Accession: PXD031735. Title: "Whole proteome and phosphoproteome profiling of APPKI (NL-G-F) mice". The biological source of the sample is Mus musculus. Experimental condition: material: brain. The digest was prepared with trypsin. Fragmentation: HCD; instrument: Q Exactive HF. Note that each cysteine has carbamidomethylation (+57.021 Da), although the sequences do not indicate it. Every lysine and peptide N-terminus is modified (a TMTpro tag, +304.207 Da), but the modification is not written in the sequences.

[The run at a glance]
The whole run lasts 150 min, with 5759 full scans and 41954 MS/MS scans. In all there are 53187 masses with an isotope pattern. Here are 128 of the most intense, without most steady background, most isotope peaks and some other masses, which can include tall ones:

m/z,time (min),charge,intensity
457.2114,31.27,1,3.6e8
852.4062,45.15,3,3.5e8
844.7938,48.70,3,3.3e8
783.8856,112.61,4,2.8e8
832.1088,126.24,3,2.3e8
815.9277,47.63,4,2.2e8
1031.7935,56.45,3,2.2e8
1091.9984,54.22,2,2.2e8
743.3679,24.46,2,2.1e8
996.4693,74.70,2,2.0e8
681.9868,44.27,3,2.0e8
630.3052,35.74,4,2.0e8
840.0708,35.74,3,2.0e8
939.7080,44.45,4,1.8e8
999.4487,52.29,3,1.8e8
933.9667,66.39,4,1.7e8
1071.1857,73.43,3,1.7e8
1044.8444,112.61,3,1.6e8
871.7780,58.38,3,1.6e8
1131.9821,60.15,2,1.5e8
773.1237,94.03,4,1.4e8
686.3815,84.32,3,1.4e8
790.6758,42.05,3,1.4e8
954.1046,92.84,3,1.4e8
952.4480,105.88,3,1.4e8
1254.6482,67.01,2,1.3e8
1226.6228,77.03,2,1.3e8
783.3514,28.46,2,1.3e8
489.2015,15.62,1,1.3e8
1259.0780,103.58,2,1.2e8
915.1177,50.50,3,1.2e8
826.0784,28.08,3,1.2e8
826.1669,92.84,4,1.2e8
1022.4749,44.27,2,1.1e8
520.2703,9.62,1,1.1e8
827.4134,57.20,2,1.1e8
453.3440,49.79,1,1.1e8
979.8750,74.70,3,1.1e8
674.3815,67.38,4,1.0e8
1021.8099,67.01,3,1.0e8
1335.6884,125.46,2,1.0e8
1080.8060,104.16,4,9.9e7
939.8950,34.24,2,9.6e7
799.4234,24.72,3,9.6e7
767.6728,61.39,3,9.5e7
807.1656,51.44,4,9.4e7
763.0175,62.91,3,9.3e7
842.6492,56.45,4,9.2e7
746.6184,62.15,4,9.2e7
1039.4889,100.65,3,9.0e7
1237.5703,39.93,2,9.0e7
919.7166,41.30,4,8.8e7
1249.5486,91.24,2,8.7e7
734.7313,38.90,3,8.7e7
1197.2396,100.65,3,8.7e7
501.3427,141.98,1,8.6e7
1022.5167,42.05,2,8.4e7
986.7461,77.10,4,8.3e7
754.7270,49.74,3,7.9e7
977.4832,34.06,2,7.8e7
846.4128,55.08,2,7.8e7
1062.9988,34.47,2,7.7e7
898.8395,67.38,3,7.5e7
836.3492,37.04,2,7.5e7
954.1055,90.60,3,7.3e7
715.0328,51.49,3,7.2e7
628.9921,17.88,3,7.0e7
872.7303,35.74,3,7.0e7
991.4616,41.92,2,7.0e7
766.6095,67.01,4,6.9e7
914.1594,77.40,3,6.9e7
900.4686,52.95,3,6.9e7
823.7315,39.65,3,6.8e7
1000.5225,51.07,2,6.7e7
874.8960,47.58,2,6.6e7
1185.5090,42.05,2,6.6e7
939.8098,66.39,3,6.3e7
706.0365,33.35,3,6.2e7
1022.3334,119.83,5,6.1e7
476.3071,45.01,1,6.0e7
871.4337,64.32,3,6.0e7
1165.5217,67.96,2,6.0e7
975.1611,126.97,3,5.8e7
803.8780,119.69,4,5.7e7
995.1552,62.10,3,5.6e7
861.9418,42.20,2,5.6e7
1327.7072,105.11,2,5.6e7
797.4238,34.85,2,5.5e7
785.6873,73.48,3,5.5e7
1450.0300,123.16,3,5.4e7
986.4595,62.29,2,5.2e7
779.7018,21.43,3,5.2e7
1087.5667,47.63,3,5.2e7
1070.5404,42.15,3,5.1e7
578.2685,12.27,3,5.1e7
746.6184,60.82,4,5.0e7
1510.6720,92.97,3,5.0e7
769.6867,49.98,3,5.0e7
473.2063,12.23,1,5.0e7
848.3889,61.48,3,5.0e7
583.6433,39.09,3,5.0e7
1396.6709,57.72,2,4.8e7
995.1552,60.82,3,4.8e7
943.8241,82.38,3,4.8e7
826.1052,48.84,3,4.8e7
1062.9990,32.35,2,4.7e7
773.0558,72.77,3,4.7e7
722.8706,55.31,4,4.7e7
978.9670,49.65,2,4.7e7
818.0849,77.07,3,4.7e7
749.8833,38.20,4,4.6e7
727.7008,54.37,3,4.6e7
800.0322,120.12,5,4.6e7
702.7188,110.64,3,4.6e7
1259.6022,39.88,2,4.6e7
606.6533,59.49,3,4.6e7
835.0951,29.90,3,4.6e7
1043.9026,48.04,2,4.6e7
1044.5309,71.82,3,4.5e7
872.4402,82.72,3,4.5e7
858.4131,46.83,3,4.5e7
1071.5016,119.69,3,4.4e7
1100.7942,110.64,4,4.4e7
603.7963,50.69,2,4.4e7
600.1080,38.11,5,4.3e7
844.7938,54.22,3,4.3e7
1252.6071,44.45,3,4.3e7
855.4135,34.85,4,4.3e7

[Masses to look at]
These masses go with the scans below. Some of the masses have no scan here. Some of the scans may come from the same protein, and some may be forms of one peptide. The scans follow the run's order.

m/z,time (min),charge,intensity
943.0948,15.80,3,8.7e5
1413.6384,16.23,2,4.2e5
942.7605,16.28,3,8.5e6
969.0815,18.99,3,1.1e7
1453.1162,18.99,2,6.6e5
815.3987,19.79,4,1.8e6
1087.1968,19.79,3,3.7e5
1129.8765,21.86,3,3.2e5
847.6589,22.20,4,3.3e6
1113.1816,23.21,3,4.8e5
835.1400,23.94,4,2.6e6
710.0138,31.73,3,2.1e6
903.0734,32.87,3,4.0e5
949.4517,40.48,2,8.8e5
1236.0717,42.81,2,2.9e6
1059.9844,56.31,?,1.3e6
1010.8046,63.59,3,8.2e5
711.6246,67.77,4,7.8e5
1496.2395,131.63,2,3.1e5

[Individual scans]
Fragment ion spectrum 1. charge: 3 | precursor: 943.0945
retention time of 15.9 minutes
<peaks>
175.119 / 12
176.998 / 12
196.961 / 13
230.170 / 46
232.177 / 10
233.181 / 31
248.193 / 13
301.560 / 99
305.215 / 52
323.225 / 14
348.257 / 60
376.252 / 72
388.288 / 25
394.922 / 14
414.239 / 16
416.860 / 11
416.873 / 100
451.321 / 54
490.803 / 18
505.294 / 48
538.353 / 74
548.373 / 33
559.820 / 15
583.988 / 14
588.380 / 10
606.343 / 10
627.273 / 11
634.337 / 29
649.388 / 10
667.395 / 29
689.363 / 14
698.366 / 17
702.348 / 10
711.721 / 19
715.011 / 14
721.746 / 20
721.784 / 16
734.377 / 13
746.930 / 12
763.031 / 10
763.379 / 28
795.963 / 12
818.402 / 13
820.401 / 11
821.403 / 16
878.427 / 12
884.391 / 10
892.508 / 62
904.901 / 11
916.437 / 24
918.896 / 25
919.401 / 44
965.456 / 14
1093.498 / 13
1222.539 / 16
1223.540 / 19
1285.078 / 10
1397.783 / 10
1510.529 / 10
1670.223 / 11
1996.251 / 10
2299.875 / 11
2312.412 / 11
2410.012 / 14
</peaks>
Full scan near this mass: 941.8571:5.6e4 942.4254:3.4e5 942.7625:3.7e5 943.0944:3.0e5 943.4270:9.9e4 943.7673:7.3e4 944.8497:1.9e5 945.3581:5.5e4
Best candidate: AEEEGGSEEEGSDRS(ph)PQESK with an M+2 precursor 80% / AEEEGGSEEEGS(ph)DRSPQESK with an M+2 precursor 15%
Localization is not certain.
Labelled peaks (best match):
ion	m/z
y1	451.321
y2	538.353
y3	667.395
y5	892.508
b1	376.252
b2	505.294
b3	634.337
b4	763.379
b5	820.401
b8	1093.498
b9	1222.539
y3-H2O	649.388
a1	348.257
a3	606.343
tag ion	305.215
b5 iso1	821.403
b9 iso1	1223.540

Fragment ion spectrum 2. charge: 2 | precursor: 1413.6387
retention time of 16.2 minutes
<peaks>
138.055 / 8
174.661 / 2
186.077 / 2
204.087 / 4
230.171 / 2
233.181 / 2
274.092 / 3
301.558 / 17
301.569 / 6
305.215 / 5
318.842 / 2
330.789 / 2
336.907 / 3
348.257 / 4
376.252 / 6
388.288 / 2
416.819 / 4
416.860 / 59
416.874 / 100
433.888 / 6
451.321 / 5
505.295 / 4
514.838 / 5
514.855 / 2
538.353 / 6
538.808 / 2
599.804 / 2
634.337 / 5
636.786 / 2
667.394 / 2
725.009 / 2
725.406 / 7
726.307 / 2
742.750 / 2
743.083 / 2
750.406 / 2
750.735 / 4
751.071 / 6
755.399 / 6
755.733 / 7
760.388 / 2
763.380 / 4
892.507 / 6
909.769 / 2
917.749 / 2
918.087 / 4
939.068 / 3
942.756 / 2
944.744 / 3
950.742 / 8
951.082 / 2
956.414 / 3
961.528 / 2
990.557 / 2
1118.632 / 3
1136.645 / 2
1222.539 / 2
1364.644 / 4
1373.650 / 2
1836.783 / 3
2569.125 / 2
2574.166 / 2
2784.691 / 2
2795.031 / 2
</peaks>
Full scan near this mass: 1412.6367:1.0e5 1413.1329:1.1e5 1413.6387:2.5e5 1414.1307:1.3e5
Best candidate: AEEEGGSEEEGSDRS(ph)PQESK with an M+1 precursor 80% / AEEEGGSEEEGS(ph)DRSPQESK with an M+1 precursor 10%
Localization is not certain.
Labelled peaks (best match):
ion	m/z
y1	451.321
y2	538.353
y3	667.394
y5	892.507
b1	376.252
b2	505.295
b3	634.337
b4	763.380
b9	1222.539
y6-H3PO4	961.528
a1	348.257
tag ion	305.215

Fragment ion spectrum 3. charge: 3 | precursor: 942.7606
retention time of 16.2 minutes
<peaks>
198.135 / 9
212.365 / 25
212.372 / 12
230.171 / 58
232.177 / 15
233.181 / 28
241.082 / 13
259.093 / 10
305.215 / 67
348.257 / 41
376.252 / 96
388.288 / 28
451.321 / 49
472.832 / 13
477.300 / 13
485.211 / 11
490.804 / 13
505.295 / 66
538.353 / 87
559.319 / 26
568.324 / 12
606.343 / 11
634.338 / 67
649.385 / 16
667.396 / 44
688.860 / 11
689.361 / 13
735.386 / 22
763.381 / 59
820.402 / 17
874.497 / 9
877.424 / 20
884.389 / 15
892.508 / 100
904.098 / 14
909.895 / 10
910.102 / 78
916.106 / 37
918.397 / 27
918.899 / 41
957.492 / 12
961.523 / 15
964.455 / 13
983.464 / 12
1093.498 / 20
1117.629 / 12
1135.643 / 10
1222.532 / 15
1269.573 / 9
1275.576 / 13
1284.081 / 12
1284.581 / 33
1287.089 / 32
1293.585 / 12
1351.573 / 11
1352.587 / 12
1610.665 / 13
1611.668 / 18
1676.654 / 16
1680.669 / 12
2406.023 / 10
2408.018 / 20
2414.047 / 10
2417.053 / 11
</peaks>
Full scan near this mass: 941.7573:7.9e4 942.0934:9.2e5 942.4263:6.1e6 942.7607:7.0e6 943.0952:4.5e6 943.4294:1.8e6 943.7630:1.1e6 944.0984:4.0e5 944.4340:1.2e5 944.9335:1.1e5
Best candidate: AEEEGGSEEEGSDRS(ph)PQESK with an M+1 precursor 99%
Labelled peaks:
ion	m/z
y1	451.321
y2	538.353
y3	667.396
y5	892.508
b1	376.252
b2	505.295
b3	634.338
b4	763.381
b5	820.402
b6	877.424
b7	964.455
b8	1093.498
b9	1222.532
b10	1351.573
b13	1610.665
y3-H2O	649.385
y5-H2O	874.497
y6-H3PO4	961.523
y7-H3PO4	1117.629
y7-H3PO4++	559.319
y10-H3PO4++	688.860
b15-H3PO4++	918.397
a1	348.257
a2	477.300
a3	606.343
a4	735.386
internal-EE-H2O	241.082
internal-EE	259.093
tag ion	305.215
y10-H3PO4++ iso1	689.361
b15-H3PO4++ iso1	918.899
b10 iso1	1352.587
b13 iso1	1611.668

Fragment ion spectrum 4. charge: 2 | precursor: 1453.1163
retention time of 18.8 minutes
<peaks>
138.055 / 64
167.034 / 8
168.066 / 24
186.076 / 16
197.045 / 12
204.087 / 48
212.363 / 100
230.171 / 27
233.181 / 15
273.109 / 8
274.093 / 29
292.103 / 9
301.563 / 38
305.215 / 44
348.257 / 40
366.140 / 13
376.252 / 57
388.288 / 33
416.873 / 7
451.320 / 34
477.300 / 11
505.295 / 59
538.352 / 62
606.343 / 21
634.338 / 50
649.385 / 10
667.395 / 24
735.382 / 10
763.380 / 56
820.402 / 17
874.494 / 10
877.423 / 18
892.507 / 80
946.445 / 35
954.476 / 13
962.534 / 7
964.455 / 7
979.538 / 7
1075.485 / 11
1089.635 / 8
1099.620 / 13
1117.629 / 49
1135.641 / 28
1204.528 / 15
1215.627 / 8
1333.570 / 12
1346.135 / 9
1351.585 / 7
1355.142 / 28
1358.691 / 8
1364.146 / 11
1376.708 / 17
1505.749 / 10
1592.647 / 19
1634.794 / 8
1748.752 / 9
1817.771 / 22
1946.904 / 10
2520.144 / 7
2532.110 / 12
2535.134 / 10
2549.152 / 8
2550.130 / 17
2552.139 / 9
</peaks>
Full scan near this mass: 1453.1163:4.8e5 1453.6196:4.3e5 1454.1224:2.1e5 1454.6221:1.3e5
Best candidate: AEEEGGS(ph)EEEGSDRS(ph)PQESK 95%
Labelled peaks:
ion	m/z
y1	451.320
y2	538.352
y3	667.395
y5	892.507
b1	376.252
b2	505.295
b3	634.338
b4	763.380
b5	820.402
b6	877.423
y3-H2O	649.385
y5-H2O	874.494
y7-H3PO4	1117.629
y10-H3PO4	1376.708
y11-H3PO4	1505.749
y12-H3PO4	1634.794
b7-H3PO4	946.445
b8-H3PO4	1075.485
b9-H3PO4	1204.528
b10-H3PO4	1333.570
b13-H3PO4	1592.647
b14-H3PO4	1748.752
a1	348.257
a2	477.300
a3	606.343
a4	735.382
tag ion	305.215

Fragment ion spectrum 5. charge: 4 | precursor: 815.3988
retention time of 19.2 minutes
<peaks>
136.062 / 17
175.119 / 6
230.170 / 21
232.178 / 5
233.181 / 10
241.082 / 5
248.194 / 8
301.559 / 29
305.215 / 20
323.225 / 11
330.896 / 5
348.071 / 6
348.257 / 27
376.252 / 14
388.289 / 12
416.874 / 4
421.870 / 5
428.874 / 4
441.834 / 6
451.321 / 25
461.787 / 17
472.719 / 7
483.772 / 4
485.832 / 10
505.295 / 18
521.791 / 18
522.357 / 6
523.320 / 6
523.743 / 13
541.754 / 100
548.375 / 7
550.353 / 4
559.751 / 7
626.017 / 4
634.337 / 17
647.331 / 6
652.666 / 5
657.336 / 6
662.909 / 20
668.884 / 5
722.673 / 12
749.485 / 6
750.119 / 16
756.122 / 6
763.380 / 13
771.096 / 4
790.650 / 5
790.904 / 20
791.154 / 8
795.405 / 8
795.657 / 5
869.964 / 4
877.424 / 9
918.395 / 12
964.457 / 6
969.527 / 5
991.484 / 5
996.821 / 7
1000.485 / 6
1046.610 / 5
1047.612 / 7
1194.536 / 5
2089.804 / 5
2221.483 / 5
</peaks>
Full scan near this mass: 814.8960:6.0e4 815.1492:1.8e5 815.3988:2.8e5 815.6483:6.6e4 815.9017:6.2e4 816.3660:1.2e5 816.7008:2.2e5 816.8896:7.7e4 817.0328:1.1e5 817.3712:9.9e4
Best candidate: AEEEGGSEEEGSDRS(ph)PQESKK with an M+1 precursor 85% / AEEEGGSEEEGS(ph)DRSPQESKK with an M+1 precursor 10%
Localization is not certain.
Labelled peaks (best match):
ion	m/z
y1	451.321
y3++	485.832
y4++	550.353
y6++	662.909
b1	376.252
b2	505.295
b3	634.337
b4	763.380
b6	877.424
b7	964.457
y12-H3PO4++	969.527
b15-H3PO4++	918.395
a1	348.257
precursor-H3PO4++++	790.650
tag ion	305.215
precursor-H3PO4++++ iso1	790.904
precursor-H3PO4++++ iso2	791.154

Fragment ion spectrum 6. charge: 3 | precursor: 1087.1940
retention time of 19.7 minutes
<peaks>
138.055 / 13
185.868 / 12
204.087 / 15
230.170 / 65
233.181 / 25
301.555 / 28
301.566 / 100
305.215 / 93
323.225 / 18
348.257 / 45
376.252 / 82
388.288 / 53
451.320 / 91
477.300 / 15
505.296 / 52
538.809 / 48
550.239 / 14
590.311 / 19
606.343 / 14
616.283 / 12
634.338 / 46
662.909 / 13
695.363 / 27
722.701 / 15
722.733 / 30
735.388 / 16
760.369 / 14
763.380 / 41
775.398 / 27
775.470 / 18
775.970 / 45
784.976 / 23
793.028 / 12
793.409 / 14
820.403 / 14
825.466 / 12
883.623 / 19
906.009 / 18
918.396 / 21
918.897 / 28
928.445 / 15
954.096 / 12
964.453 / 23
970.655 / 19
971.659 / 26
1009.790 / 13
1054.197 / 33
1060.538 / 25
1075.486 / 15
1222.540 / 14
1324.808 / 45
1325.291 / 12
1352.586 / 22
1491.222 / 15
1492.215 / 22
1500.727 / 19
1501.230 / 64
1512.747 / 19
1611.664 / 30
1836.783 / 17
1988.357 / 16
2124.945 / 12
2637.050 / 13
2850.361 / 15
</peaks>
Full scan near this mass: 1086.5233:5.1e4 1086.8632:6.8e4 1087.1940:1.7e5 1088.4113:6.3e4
Best candidate: AEEEGGSEEEGSDRS(ph)PQESKK with an M+2 precursor 99%
Labelled peaks:
ion	m/z
y1	451.320
y2	883.623
y3	970.655
y6	1324.808
y6++	662.909
b1	376.252
b2	505.296
b3	634.338
b4	763.380
b5	820.403
b7	964.453
b9	1222.540
y8-H3PO4++	775.470
b8-H2O	1075.486
b15-H3PO4++	918.396
a1	348.257
a2	477.300
a3	606.343
a4	735.388
tag ion	305.215
y8-H3PO4++ iso1	775.970
b15-H3PO4++ iso1	918.897
y3 iso1	971.659

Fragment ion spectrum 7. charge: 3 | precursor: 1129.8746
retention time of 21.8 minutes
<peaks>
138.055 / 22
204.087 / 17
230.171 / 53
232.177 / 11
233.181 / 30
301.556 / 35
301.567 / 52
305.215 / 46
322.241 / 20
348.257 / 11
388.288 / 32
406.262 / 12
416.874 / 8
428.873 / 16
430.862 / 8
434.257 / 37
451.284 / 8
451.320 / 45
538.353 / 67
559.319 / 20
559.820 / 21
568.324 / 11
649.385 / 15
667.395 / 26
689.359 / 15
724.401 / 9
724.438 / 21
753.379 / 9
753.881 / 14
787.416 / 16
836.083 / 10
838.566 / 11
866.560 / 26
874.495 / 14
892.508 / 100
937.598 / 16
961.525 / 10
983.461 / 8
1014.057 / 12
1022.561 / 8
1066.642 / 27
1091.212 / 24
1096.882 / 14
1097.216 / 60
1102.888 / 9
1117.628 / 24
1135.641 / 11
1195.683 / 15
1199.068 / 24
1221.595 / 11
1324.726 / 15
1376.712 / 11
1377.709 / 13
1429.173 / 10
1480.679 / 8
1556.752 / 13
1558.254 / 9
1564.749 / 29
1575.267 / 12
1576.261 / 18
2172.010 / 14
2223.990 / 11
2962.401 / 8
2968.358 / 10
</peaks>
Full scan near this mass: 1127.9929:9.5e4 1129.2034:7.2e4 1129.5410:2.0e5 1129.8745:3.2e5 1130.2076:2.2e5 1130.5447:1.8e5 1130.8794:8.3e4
Best candidate: EKAEEEGGSEEEGSDRS(ph)PQESK with an M+1 precursor 99%
Labelled peaks:
ion	m/z
y1	451.320
y2	538.353
y3	667.395
y5	892.508
b1	434.257
b2	866.560
b3	937.598
b4	1066.642
b5	1195.683
b6	1324.726
b15	2172.010
y3-H2O	649.385
y5-H2O	874.495
y6-H3PO4	961.525
y7-H3PO4	1117.628
y7-H3PO4++	559.319
y10-H3PO4	1376.712
y11-H3PO4++	753.379
b17-H3PO4++	1199.068
a1	406.262
a2	838.566
precursor-H3PO4+++	1096.882
tag ion	305.215
y7-H3PO4++ iso1	559.820
y11-H3PO4++ iso1	753.881
precursor-H3PO4+++ iso1	1097.216
y10-H3PO4 iso1	1377.709

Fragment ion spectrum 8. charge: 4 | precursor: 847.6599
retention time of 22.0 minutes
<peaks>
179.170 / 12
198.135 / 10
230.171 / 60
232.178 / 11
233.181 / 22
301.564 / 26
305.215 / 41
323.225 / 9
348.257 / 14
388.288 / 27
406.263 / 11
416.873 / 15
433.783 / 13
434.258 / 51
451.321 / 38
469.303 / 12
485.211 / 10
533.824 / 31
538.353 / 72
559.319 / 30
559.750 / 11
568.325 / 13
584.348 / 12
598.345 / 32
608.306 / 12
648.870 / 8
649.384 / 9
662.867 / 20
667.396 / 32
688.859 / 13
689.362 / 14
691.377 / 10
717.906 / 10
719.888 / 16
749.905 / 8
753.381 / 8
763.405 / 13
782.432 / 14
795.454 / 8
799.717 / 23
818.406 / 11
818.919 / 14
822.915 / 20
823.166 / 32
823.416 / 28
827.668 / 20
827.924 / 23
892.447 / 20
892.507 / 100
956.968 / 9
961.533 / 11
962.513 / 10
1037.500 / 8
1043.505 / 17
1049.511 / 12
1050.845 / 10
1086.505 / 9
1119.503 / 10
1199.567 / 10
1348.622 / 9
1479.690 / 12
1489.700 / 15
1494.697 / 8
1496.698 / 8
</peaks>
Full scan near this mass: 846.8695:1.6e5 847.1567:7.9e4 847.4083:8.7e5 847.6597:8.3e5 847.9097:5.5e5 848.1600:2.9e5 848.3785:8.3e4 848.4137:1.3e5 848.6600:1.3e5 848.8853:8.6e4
Best candidate: EKAEEEGGSEEEGSDRS(ph)PQESK with an M+1 precursor 98%
Labelled peaks:
ion	m/z
y1	451.321
y2	538.353
y3	667.396
y4	795.454
y5	892.507
y7++	608.306
b1	434.258
b2++	433.783
b3++	469.303
b4++	533.824
b5++	598.345
b6++	662.867
b7++	691.377
b8++	719.888
b9++	763.405
b10++	827.924
b11++	892.447
b12++	956.968
b15++	1086.505
y3-H2O	649.384
y6-H3PO4	961.533
y7-H3PO4++	559.319
y10-H3PO4++	688.859
y11-H3PO4++	753.381
b10-H2O++	818.919
a1	406.263
precursor-H3PO4++++	822.915
tag ion	305.215
y10-H3PO4++ iso1	689.362
precursor-H3PO4++++ iso1	823.166
precursor-H3PO4++++ iso2	823.416

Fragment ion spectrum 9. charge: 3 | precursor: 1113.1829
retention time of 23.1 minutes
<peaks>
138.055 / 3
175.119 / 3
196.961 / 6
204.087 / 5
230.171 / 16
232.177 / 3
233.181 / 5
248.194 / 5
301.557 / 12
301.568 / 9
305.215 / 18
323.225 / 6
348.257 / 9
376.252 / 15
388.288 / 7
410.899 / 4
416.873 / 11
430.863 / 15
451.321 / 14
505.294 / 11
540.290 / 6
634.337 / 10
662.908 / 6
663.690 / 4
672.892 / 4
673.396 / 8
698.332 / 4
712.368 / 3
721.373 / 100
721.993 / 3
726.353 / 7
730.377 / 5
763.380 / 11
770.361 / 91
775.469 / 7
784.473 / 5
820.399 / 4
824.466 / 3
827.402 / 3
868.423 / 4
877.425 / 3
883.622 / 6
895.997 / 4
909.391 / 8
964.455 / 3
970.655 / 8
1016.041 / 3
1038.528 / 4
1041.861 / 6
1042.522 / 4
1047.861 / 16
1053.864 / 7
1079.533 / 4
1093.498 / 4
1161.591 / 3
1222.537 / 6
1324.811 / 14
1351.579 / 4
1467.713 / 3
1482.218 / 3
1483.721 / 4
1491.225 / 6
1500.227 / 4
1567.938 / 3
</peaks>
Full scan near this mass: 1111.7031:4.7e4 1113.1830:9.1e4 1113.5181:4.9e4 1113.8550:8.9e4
Relative to scan 4, the neutral mass is about 432.31 Da heavier. Recurring here: scan 4's b1, b2, b3, b4, b5, b6 and y1. Shifted by that mass: that scan's y2 to 970.655 (y3 here), y5 to 1324.811 (y6 here).
Best candidate: AEEEGGSEEEGS(ph)DRS(ph)PQESKK 99%
Labelled peaks:
ion	m/z
y1	451.321
y2	883.622
y3	970.655
y6	1324.811
y6++	662.908
b1	376.252
b2	505.294
b3	634.337
b4	763.380
b5	820.399
b6	877.425
b7	964.455
b8	1093.498
b9	1222.537
b10	1351.579
y8-H3PO4++	775.469
a1	348.257
tag ion	305.215

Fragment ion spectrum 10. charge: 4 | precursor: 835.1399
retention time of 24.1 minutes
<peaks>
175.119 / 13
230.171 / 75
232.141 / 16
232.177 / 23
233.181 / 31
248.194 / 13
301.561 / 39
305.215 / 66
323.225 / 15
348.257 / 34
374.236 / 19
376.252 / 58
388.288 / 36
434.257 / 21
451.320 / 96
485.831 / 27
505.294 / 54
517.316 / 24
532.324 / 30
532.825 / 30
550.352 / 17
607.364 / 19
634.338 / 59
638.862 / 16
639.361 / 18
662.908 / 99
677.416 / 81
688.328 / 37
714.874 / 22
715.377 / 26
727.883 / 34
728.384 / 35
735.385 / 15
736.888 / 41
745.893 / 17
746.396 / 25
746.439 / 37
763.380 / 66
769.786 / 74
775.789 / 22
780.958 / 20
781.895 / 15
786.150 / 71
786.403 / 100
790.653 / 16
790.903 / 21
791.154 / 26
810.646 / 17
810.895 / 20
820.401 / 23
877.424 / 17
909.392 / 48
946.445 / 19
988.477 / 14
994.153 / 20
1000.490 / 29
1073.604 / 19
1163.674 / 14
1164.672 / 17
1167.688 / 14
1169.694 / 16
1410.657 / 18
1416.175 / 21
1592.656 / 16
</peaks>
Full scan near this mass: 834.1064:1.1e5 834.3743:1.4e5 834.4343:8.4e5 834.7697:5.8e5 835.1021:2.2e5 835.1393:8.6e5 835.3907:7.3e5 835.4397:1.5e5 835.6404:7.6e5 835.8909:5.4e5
Same neutral mass as scan 9, at another charge. A modification may sit on another residue here, which would move the fragments between the two sites. The peaks in common include that scan's b1, b2, b3, b4, b5, b6, y1 and y6++.
Best candidate: AEEEGGS(ph)EEEGSDRS(ph)PQESKK 50% / AEEEGGSEEEGS(ph)DRS(ph)PQESKK 40% / AEEEGGS(ph)EEEGS(ph)DRSPQESKK 5%
Localization is not certain.
Labelled peaks (best match):
ion	m/z
y1	451.320
y3++	485.831
y4++	550.352
y6++	662.908
b1	376.252
b2	505.294
b3	634.338
b4	763.380
b5	820.401
b6	877.424
b7-H3PO4	946.445
b13-H3PO4	1592.656
a1	348.257
a4	735.385
precursor-H3PO4++++	810.646
tag ion	305.215
precursor-H3PO4++++ iso1	810.895

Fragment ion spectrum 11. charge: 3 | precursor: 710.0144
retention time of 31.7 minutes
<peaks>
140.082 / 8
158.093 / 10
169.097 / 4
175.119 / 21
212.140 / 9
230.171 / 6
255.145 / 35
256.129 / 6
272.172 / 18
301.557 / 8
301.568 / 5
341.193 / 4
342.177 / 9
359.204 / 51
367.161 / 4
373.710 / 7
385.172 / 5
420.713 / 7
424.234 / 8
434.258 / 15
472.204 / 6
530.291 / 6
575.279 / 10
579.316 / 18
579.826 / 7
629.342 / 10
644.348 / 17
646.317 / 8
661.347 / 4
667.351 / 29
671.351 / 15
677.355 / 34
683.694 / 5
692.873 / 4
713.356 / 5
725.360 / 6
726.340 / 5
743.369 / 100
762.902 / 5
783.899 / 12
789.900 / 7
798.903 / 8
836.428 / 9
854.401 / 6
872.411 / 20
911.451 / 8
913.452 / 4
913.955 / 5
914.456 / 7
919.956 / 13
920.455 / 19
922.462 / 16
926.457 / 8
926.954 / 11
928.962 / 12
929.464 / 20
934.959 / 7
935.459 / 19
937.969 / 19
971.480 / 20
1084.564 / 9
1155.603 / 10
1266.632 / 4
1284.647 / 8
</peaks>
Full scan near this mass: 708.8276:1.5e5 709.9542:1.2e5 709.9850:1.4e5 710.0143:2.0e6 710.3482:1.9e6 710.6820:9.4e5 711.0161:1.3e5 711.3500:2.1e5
Best candidate: ES(ph)SREALVEPASESPR 55% / ESS(ph)REALVEPASESPR 40%
Localization is not certain.
Labelled peaks (best match):
ion	m/z
y1	175.119
y2	272.172
y3	359.204
y5	575.279
y6	646.317
y7	743.369
y8	872.411
y9	971.480
y10	1084.564
y11	1155.603
y12	1284.647
b1	434.258
y1-NH3	158.093
y2-NH3	255.145
y3-H2O	341.193
y3-NH3	342.177
y7-H2O	725.360
y7-NH3	726.340
y8-H2O	854.401
y12-H2O	1266.632
y15-H3PO4++	798.903
b4-H3PO4++	373.710
b7-H3PO4++	530.291
b8-H3PO4++	579.826
b9-H3PO4++	644.348
b10-H3PO4++	692.873
b13-H3PO4++	836.428
precursor-H3PO4+++	677.355
internal-PA	169.097
internal-PAS	256.129
internal-EPAS	385.172
internal-PASES	472.204

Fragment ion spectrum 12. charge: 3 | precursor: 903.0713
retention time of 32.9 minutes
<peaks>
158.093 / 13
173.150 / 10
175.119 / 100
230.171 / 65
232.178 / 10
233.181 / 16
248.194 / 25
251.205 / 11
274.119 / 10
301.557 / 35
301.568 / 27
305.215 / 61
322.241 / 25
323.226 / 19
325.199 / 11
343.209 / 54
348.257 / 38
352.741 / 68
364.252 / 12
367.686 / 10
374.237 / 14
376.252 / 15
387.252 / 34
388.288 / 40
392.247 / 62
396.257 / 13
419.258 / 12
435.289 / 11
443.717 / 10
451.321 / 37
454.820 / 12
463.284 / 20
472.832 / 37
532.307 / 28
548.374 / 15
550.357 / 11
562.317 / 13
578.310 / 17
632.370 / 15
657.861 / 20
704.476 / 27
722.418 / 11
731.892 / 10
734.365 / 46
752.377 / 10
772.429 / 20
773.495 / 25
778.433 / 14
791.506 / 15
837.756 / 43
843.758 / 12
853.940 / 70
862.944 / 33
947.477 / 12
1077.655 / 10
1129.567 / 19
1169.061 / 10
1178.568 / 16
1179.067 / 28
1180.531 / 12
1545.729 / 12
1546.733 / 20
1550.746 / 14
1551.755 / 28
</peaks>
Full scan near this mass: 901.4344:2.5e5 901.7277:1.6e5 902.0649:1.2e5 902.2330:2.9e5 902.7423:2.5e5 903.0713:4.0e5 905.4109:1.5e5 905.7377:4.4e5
Best candidate: SAS(ph)SDTSEELNSQDS(ph)PKR with an M+1 precursor 20% / SASSDT(ph)SEELN(deam)S(ph)QDSPKR 10% / SASS(ph)DTSEELNSQDS(ph)PKR with an M+1 precursor 10% / SAS(ph)SDTSEELNS(ph)QDSPKR with an M+1 precursor 5%
Labelled peaks (best match):
ion	m/z
y1	175.119
y3	704.476
y3++	352.741
b1	392.247
b2	463.284
y1-NH3	158.093
y4-H3PO4	773.495
y4-H3PO4++	387.252
b3-H3PO4	532.307
b5-H3PO4	734.365
b9-H3PO4	1180.531
a1	364.252
a2	435.289
tag ion	305.215

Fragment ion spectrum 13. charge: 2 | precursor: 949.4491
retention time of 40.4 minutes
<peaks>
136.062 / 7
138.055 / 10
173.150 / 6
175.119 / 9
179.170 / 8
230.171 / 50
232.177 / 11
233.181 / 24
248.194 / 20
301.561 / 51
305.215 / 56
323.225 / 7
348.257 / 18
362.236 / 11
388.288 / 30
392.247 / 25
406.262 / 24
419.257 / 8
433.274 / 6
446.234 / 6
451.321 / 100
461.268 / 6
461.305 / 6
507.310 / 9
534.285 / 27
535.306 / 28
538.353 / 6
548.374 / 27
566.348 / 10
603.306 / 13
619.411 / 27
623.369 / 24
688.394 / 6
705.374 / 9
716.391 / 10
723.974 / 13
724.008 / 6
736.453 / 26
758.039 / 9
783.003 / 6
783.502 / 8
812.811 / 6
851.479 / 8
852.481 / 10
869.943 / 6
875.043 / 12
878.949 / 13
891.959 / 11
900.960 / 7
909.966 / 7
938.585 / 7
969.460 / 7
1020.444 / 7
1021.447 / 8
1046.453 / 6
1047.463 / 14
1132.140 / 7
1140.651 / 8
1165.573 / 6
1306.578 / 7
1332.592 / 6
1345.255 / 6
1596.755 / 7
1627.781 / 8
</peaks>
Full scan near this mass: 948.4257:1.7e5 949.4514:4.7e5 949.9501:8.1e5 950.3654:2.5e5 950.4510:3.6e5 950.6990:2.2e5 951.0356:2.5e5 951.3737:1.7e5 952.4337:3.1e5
Best candidate: TETS(ph)EDDLGDK 60% / TET(ph)SEDDLGDK 40%
Localization is not certain.
Labelled peaks (best match):
ion	m/z
y1	451.321
y2	566.348
y3	623.369
y4	736.453
y5	851.479
b1	406.262
b2	535.306
b4-H3PO4	705.374
a2	507.310
tag ion	305.215

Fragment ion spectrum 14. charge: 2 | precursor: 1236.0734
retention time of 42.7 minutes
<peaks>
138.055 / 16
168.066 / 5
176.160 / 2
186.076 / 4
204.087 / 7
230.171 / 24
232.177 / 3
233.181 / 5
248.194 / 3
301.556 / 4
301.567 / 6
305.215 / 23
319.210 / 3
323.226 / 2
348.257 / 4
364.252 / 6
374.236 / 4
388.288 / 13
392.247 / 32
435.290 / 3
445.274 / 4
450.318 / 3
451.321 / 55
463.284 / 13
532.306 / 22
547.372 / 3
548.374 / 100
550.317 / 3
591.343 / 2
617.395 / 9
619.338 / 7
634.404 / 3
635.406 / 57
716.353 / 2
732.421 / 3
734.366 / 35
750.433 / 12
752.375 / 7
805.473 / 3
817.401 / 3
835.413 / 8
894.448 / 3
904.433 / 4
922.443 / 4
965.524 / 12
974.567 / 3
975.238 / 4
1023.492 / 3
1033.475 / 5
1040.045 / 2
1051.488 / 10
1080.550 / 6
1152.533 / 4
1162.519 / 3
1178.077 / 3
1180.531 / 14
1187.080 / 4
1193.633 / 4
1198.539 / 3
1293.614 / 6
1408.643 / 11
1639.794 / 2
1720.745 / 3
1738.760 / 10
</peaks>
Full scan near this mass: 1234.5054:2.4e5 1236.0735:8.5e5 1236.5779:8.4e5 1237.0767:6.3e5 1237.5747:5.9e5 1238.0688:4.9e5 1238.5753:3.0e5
Best candidate: SASSDT(ph)SEELNSQDSPK with an M+1 precursor 50% / SASSDTS(ph)EELNSQDSPK with an M+1 precursor 30% / SASS(ph)DTSEELNSQDSPK with an M+1 precursor 10%
Localization is not certain.
Labelled peaks (best match):
ion	m/z
y1	451.321
y2	548.374
y3	635.406
y4	750.433
y6	965.524
b1	392.247
b2	463.284
b3	550.317
b5	752.375
y3-H2O	617.395
y4-H2O	732.421
b2-H2O	445.274
b3-H2O	532.306
b4-H2O	619.338
b5-H2O	734.366
b6-H3PO4	835.413
b7-H3PO4	922.443
b8-H3PO4	1051.488
b9-H3PO4	1180.531
b10-H3PO4	1293.614
a1	364.252
a2	435.290
tag ion	305.215

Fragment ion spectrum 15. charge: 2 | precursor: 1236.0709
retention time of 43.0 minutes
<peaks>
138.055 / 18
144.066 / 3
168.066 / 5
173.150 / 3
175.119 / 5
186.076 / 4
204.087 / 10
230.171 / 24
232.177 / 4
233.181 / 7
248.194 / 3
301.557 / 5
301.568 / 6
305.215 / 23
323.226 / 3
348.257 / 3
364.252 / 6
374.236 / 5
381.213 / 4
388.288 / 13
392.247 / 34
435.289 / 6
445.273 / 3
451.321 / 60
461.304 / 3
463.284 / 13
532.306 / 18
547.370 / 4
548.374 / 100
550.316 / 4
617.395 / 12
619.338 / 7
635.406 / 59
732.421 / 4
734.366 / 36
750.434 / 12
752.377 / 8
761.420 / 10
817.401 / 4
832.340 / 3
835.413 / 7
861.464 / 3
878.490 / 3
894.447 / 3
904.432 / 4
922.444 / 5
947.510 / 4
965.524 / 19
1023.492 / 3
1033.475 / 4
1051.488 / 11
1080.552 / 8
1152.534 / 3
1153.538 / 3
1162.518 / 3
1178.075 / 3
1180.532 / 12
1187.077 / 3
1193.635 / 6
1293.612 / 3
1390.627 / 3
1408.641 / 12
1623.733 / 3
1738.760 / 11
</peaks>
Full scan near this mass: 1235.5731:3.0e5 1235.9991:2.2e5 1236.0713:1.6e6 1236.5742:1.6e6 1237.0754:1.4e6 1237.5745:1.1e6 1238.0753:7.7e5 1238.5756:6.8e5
Best candidate: SASS(ph)DTSEELNSQDSPK with an M+1 precursor 40% / SASSDT(ph)SEELNSQDSPK with an M+1 precursor 25% / SASSDTS(ph)EELNSQDSPK with an M+1 precursor 15%
Localization is not certain.
Labelled peaks (best match):
ion	m/z
y1	451.321
y2	548.374
y3	635.406
y4	750.434
y5	878.490
y6	965.524
b1	392.247
b2	463.284
b3	550.316
b5	832.340
y3-H2O	617.395
y4-H2O	732.421
y5-NH3	861.464
y6-H2O	947.510
b2-H2O	445.273
b3-H2O	532.306
b4-H3PO4	619.338
b5-H3PO4	734.366
b6-H3PO4	835.413
b7-H3PO4	922.444
b8-H3PO4	1051.488
b9-H3PO4	1180.532
b10-H3PO4	1293.612
a1	364.252
a2	435.289
tag ion	305.215

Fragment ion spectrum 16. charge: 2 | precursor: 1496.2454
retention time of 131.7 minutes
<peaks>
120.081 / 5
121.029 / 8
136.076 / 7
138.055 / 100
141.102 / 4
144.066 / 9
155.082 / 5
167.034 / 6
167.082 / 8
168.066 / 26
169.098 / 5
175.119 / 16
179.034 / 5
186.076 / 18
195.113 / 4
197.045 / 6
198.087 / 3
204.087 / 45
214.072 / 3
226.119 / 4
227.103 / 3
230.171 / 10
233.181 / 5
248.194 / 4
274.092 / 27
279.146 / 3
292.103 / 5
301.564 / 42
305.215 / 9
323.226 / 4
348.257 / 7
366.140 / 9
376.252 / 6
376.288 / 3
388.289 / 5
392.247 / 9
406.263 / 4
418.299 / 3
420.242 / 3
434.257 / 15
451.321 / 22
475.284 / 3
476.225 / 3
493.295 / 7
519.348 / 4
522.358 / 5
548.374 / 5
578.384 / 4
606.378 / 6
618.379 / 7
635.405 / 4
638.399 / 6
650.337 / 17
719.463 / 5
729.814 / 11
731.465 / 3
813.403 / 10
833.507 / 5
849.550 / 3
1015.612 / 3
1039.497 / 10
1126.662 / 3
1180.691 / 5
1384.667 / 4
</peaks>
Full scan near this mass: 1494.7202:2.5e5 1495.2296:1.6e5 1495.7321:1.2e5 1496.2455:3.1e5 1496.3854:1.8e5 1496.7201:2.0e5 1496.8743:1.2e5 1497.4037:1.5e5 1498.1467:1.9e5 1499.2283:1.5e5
Best candidate: STLINSLFLTDLYS(ph)PEYPGPSHR 85% / STLINSLFLT(ph)DLYSPEYPGPSHR 10%
Localization is not certain.
Labelled peaks (best match):
ion	m/z
y1	175.119
y6	650.337
y7	813.403
y9	1039.497
b1	392.247
b2	493.295
b3	606.378
b4	719.463
b5	833.507
b8	1180.691
y12-H3PO4	1384.667
b2-H2O	475.284
b7-H2O	1015.612
a3	578.384
imm(F)	120.081
imm(Y)	136.076
tag ion	305.215

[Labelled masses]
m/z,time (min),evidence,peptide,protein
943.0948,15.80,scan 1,AEEEGGSEEEGSDRS(ph)PQESK with an M+2 precursor (site uncertain),Nefm
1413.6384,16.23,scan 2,AEEEGGSEEEGSDRS(ph)PQESK with an M+1 precursor (site uncertain),Nefm
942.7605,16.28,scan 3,AEEEGGSEEEGSDRS(ph)PQESK with an M+1 precursor,Nefm
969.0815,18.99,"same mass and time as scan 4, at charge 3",AEEEGGS(ph)EEEGSDRS(ph)PQESK,Nefm
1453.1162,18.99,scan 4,AEEEGGS(ph)EEEGSDRS(ph)PQESK,Nefm
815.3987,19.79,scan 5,AEEEGGSEEEGSDRS(ph)PQESKK with an M+1 precursor (site uncertain),Nefm
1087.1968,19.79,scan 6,AEEEGGSEEEGSDRS(ph)PQESKK with an M+2 precursor,Nefm
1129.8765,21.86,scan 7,EKAEEEGGSEEEGSDRS(ph)PQESK with an M+1 precursor,Nefm
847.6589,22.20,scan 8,EKAEEEGGSEEEGSDRS(ph)PQESK with an M+1 precursor,Nefm
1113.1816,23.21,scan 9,AEEEGGSEEEGS(ph)DRS(ph)PQESKK,Nefm
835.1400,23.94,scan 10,AEEEGGS(ph)EEEGSDRS(ph)PQESKK (site uncertain),Nefm
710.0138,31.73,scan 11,ES(ph)SREALVEPASESPR (site uncertain),Nherf1
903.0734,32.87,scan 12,SAS(ph)SDTSEELNSQDS(ph)PKR with an M+1 precursor (only a guess),"Nherf1, if the peptide is right"
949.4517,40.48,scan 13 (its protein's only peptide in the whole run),TETS(ph)EDDLGDK (site uncertain),Reep2 (rests on one peptide)
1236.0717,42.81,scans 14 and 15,SASSDT(ph)SEELNSQDSPK with an M+1 precursor (site uncertain),Nherf1
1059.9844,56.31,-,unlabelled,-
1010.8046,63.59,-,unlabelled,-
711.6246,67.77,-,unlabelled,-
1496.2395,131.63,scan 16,STLINSLFLTDLYS(ph)PEYPGPSHR (site uncertain),Septin7

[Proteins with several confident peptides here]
- Scans 1, 2, 3, 4, 5, 6, 7, 8, 9 and 10: 3 peptides of Neurofilament medium polypeptide (Nefm, P08553). These scans cover residues 707-729 of its 848 residues.
- Scans 11 and 14: 2 peptides of Na(+)/H(+) exchange regulatory cofactor NHE-RF1 (Nherf1, P70441). These scans cover residues 262-277 and 283-299 of its 355 residues. Scans 12 and 15 may belong here too.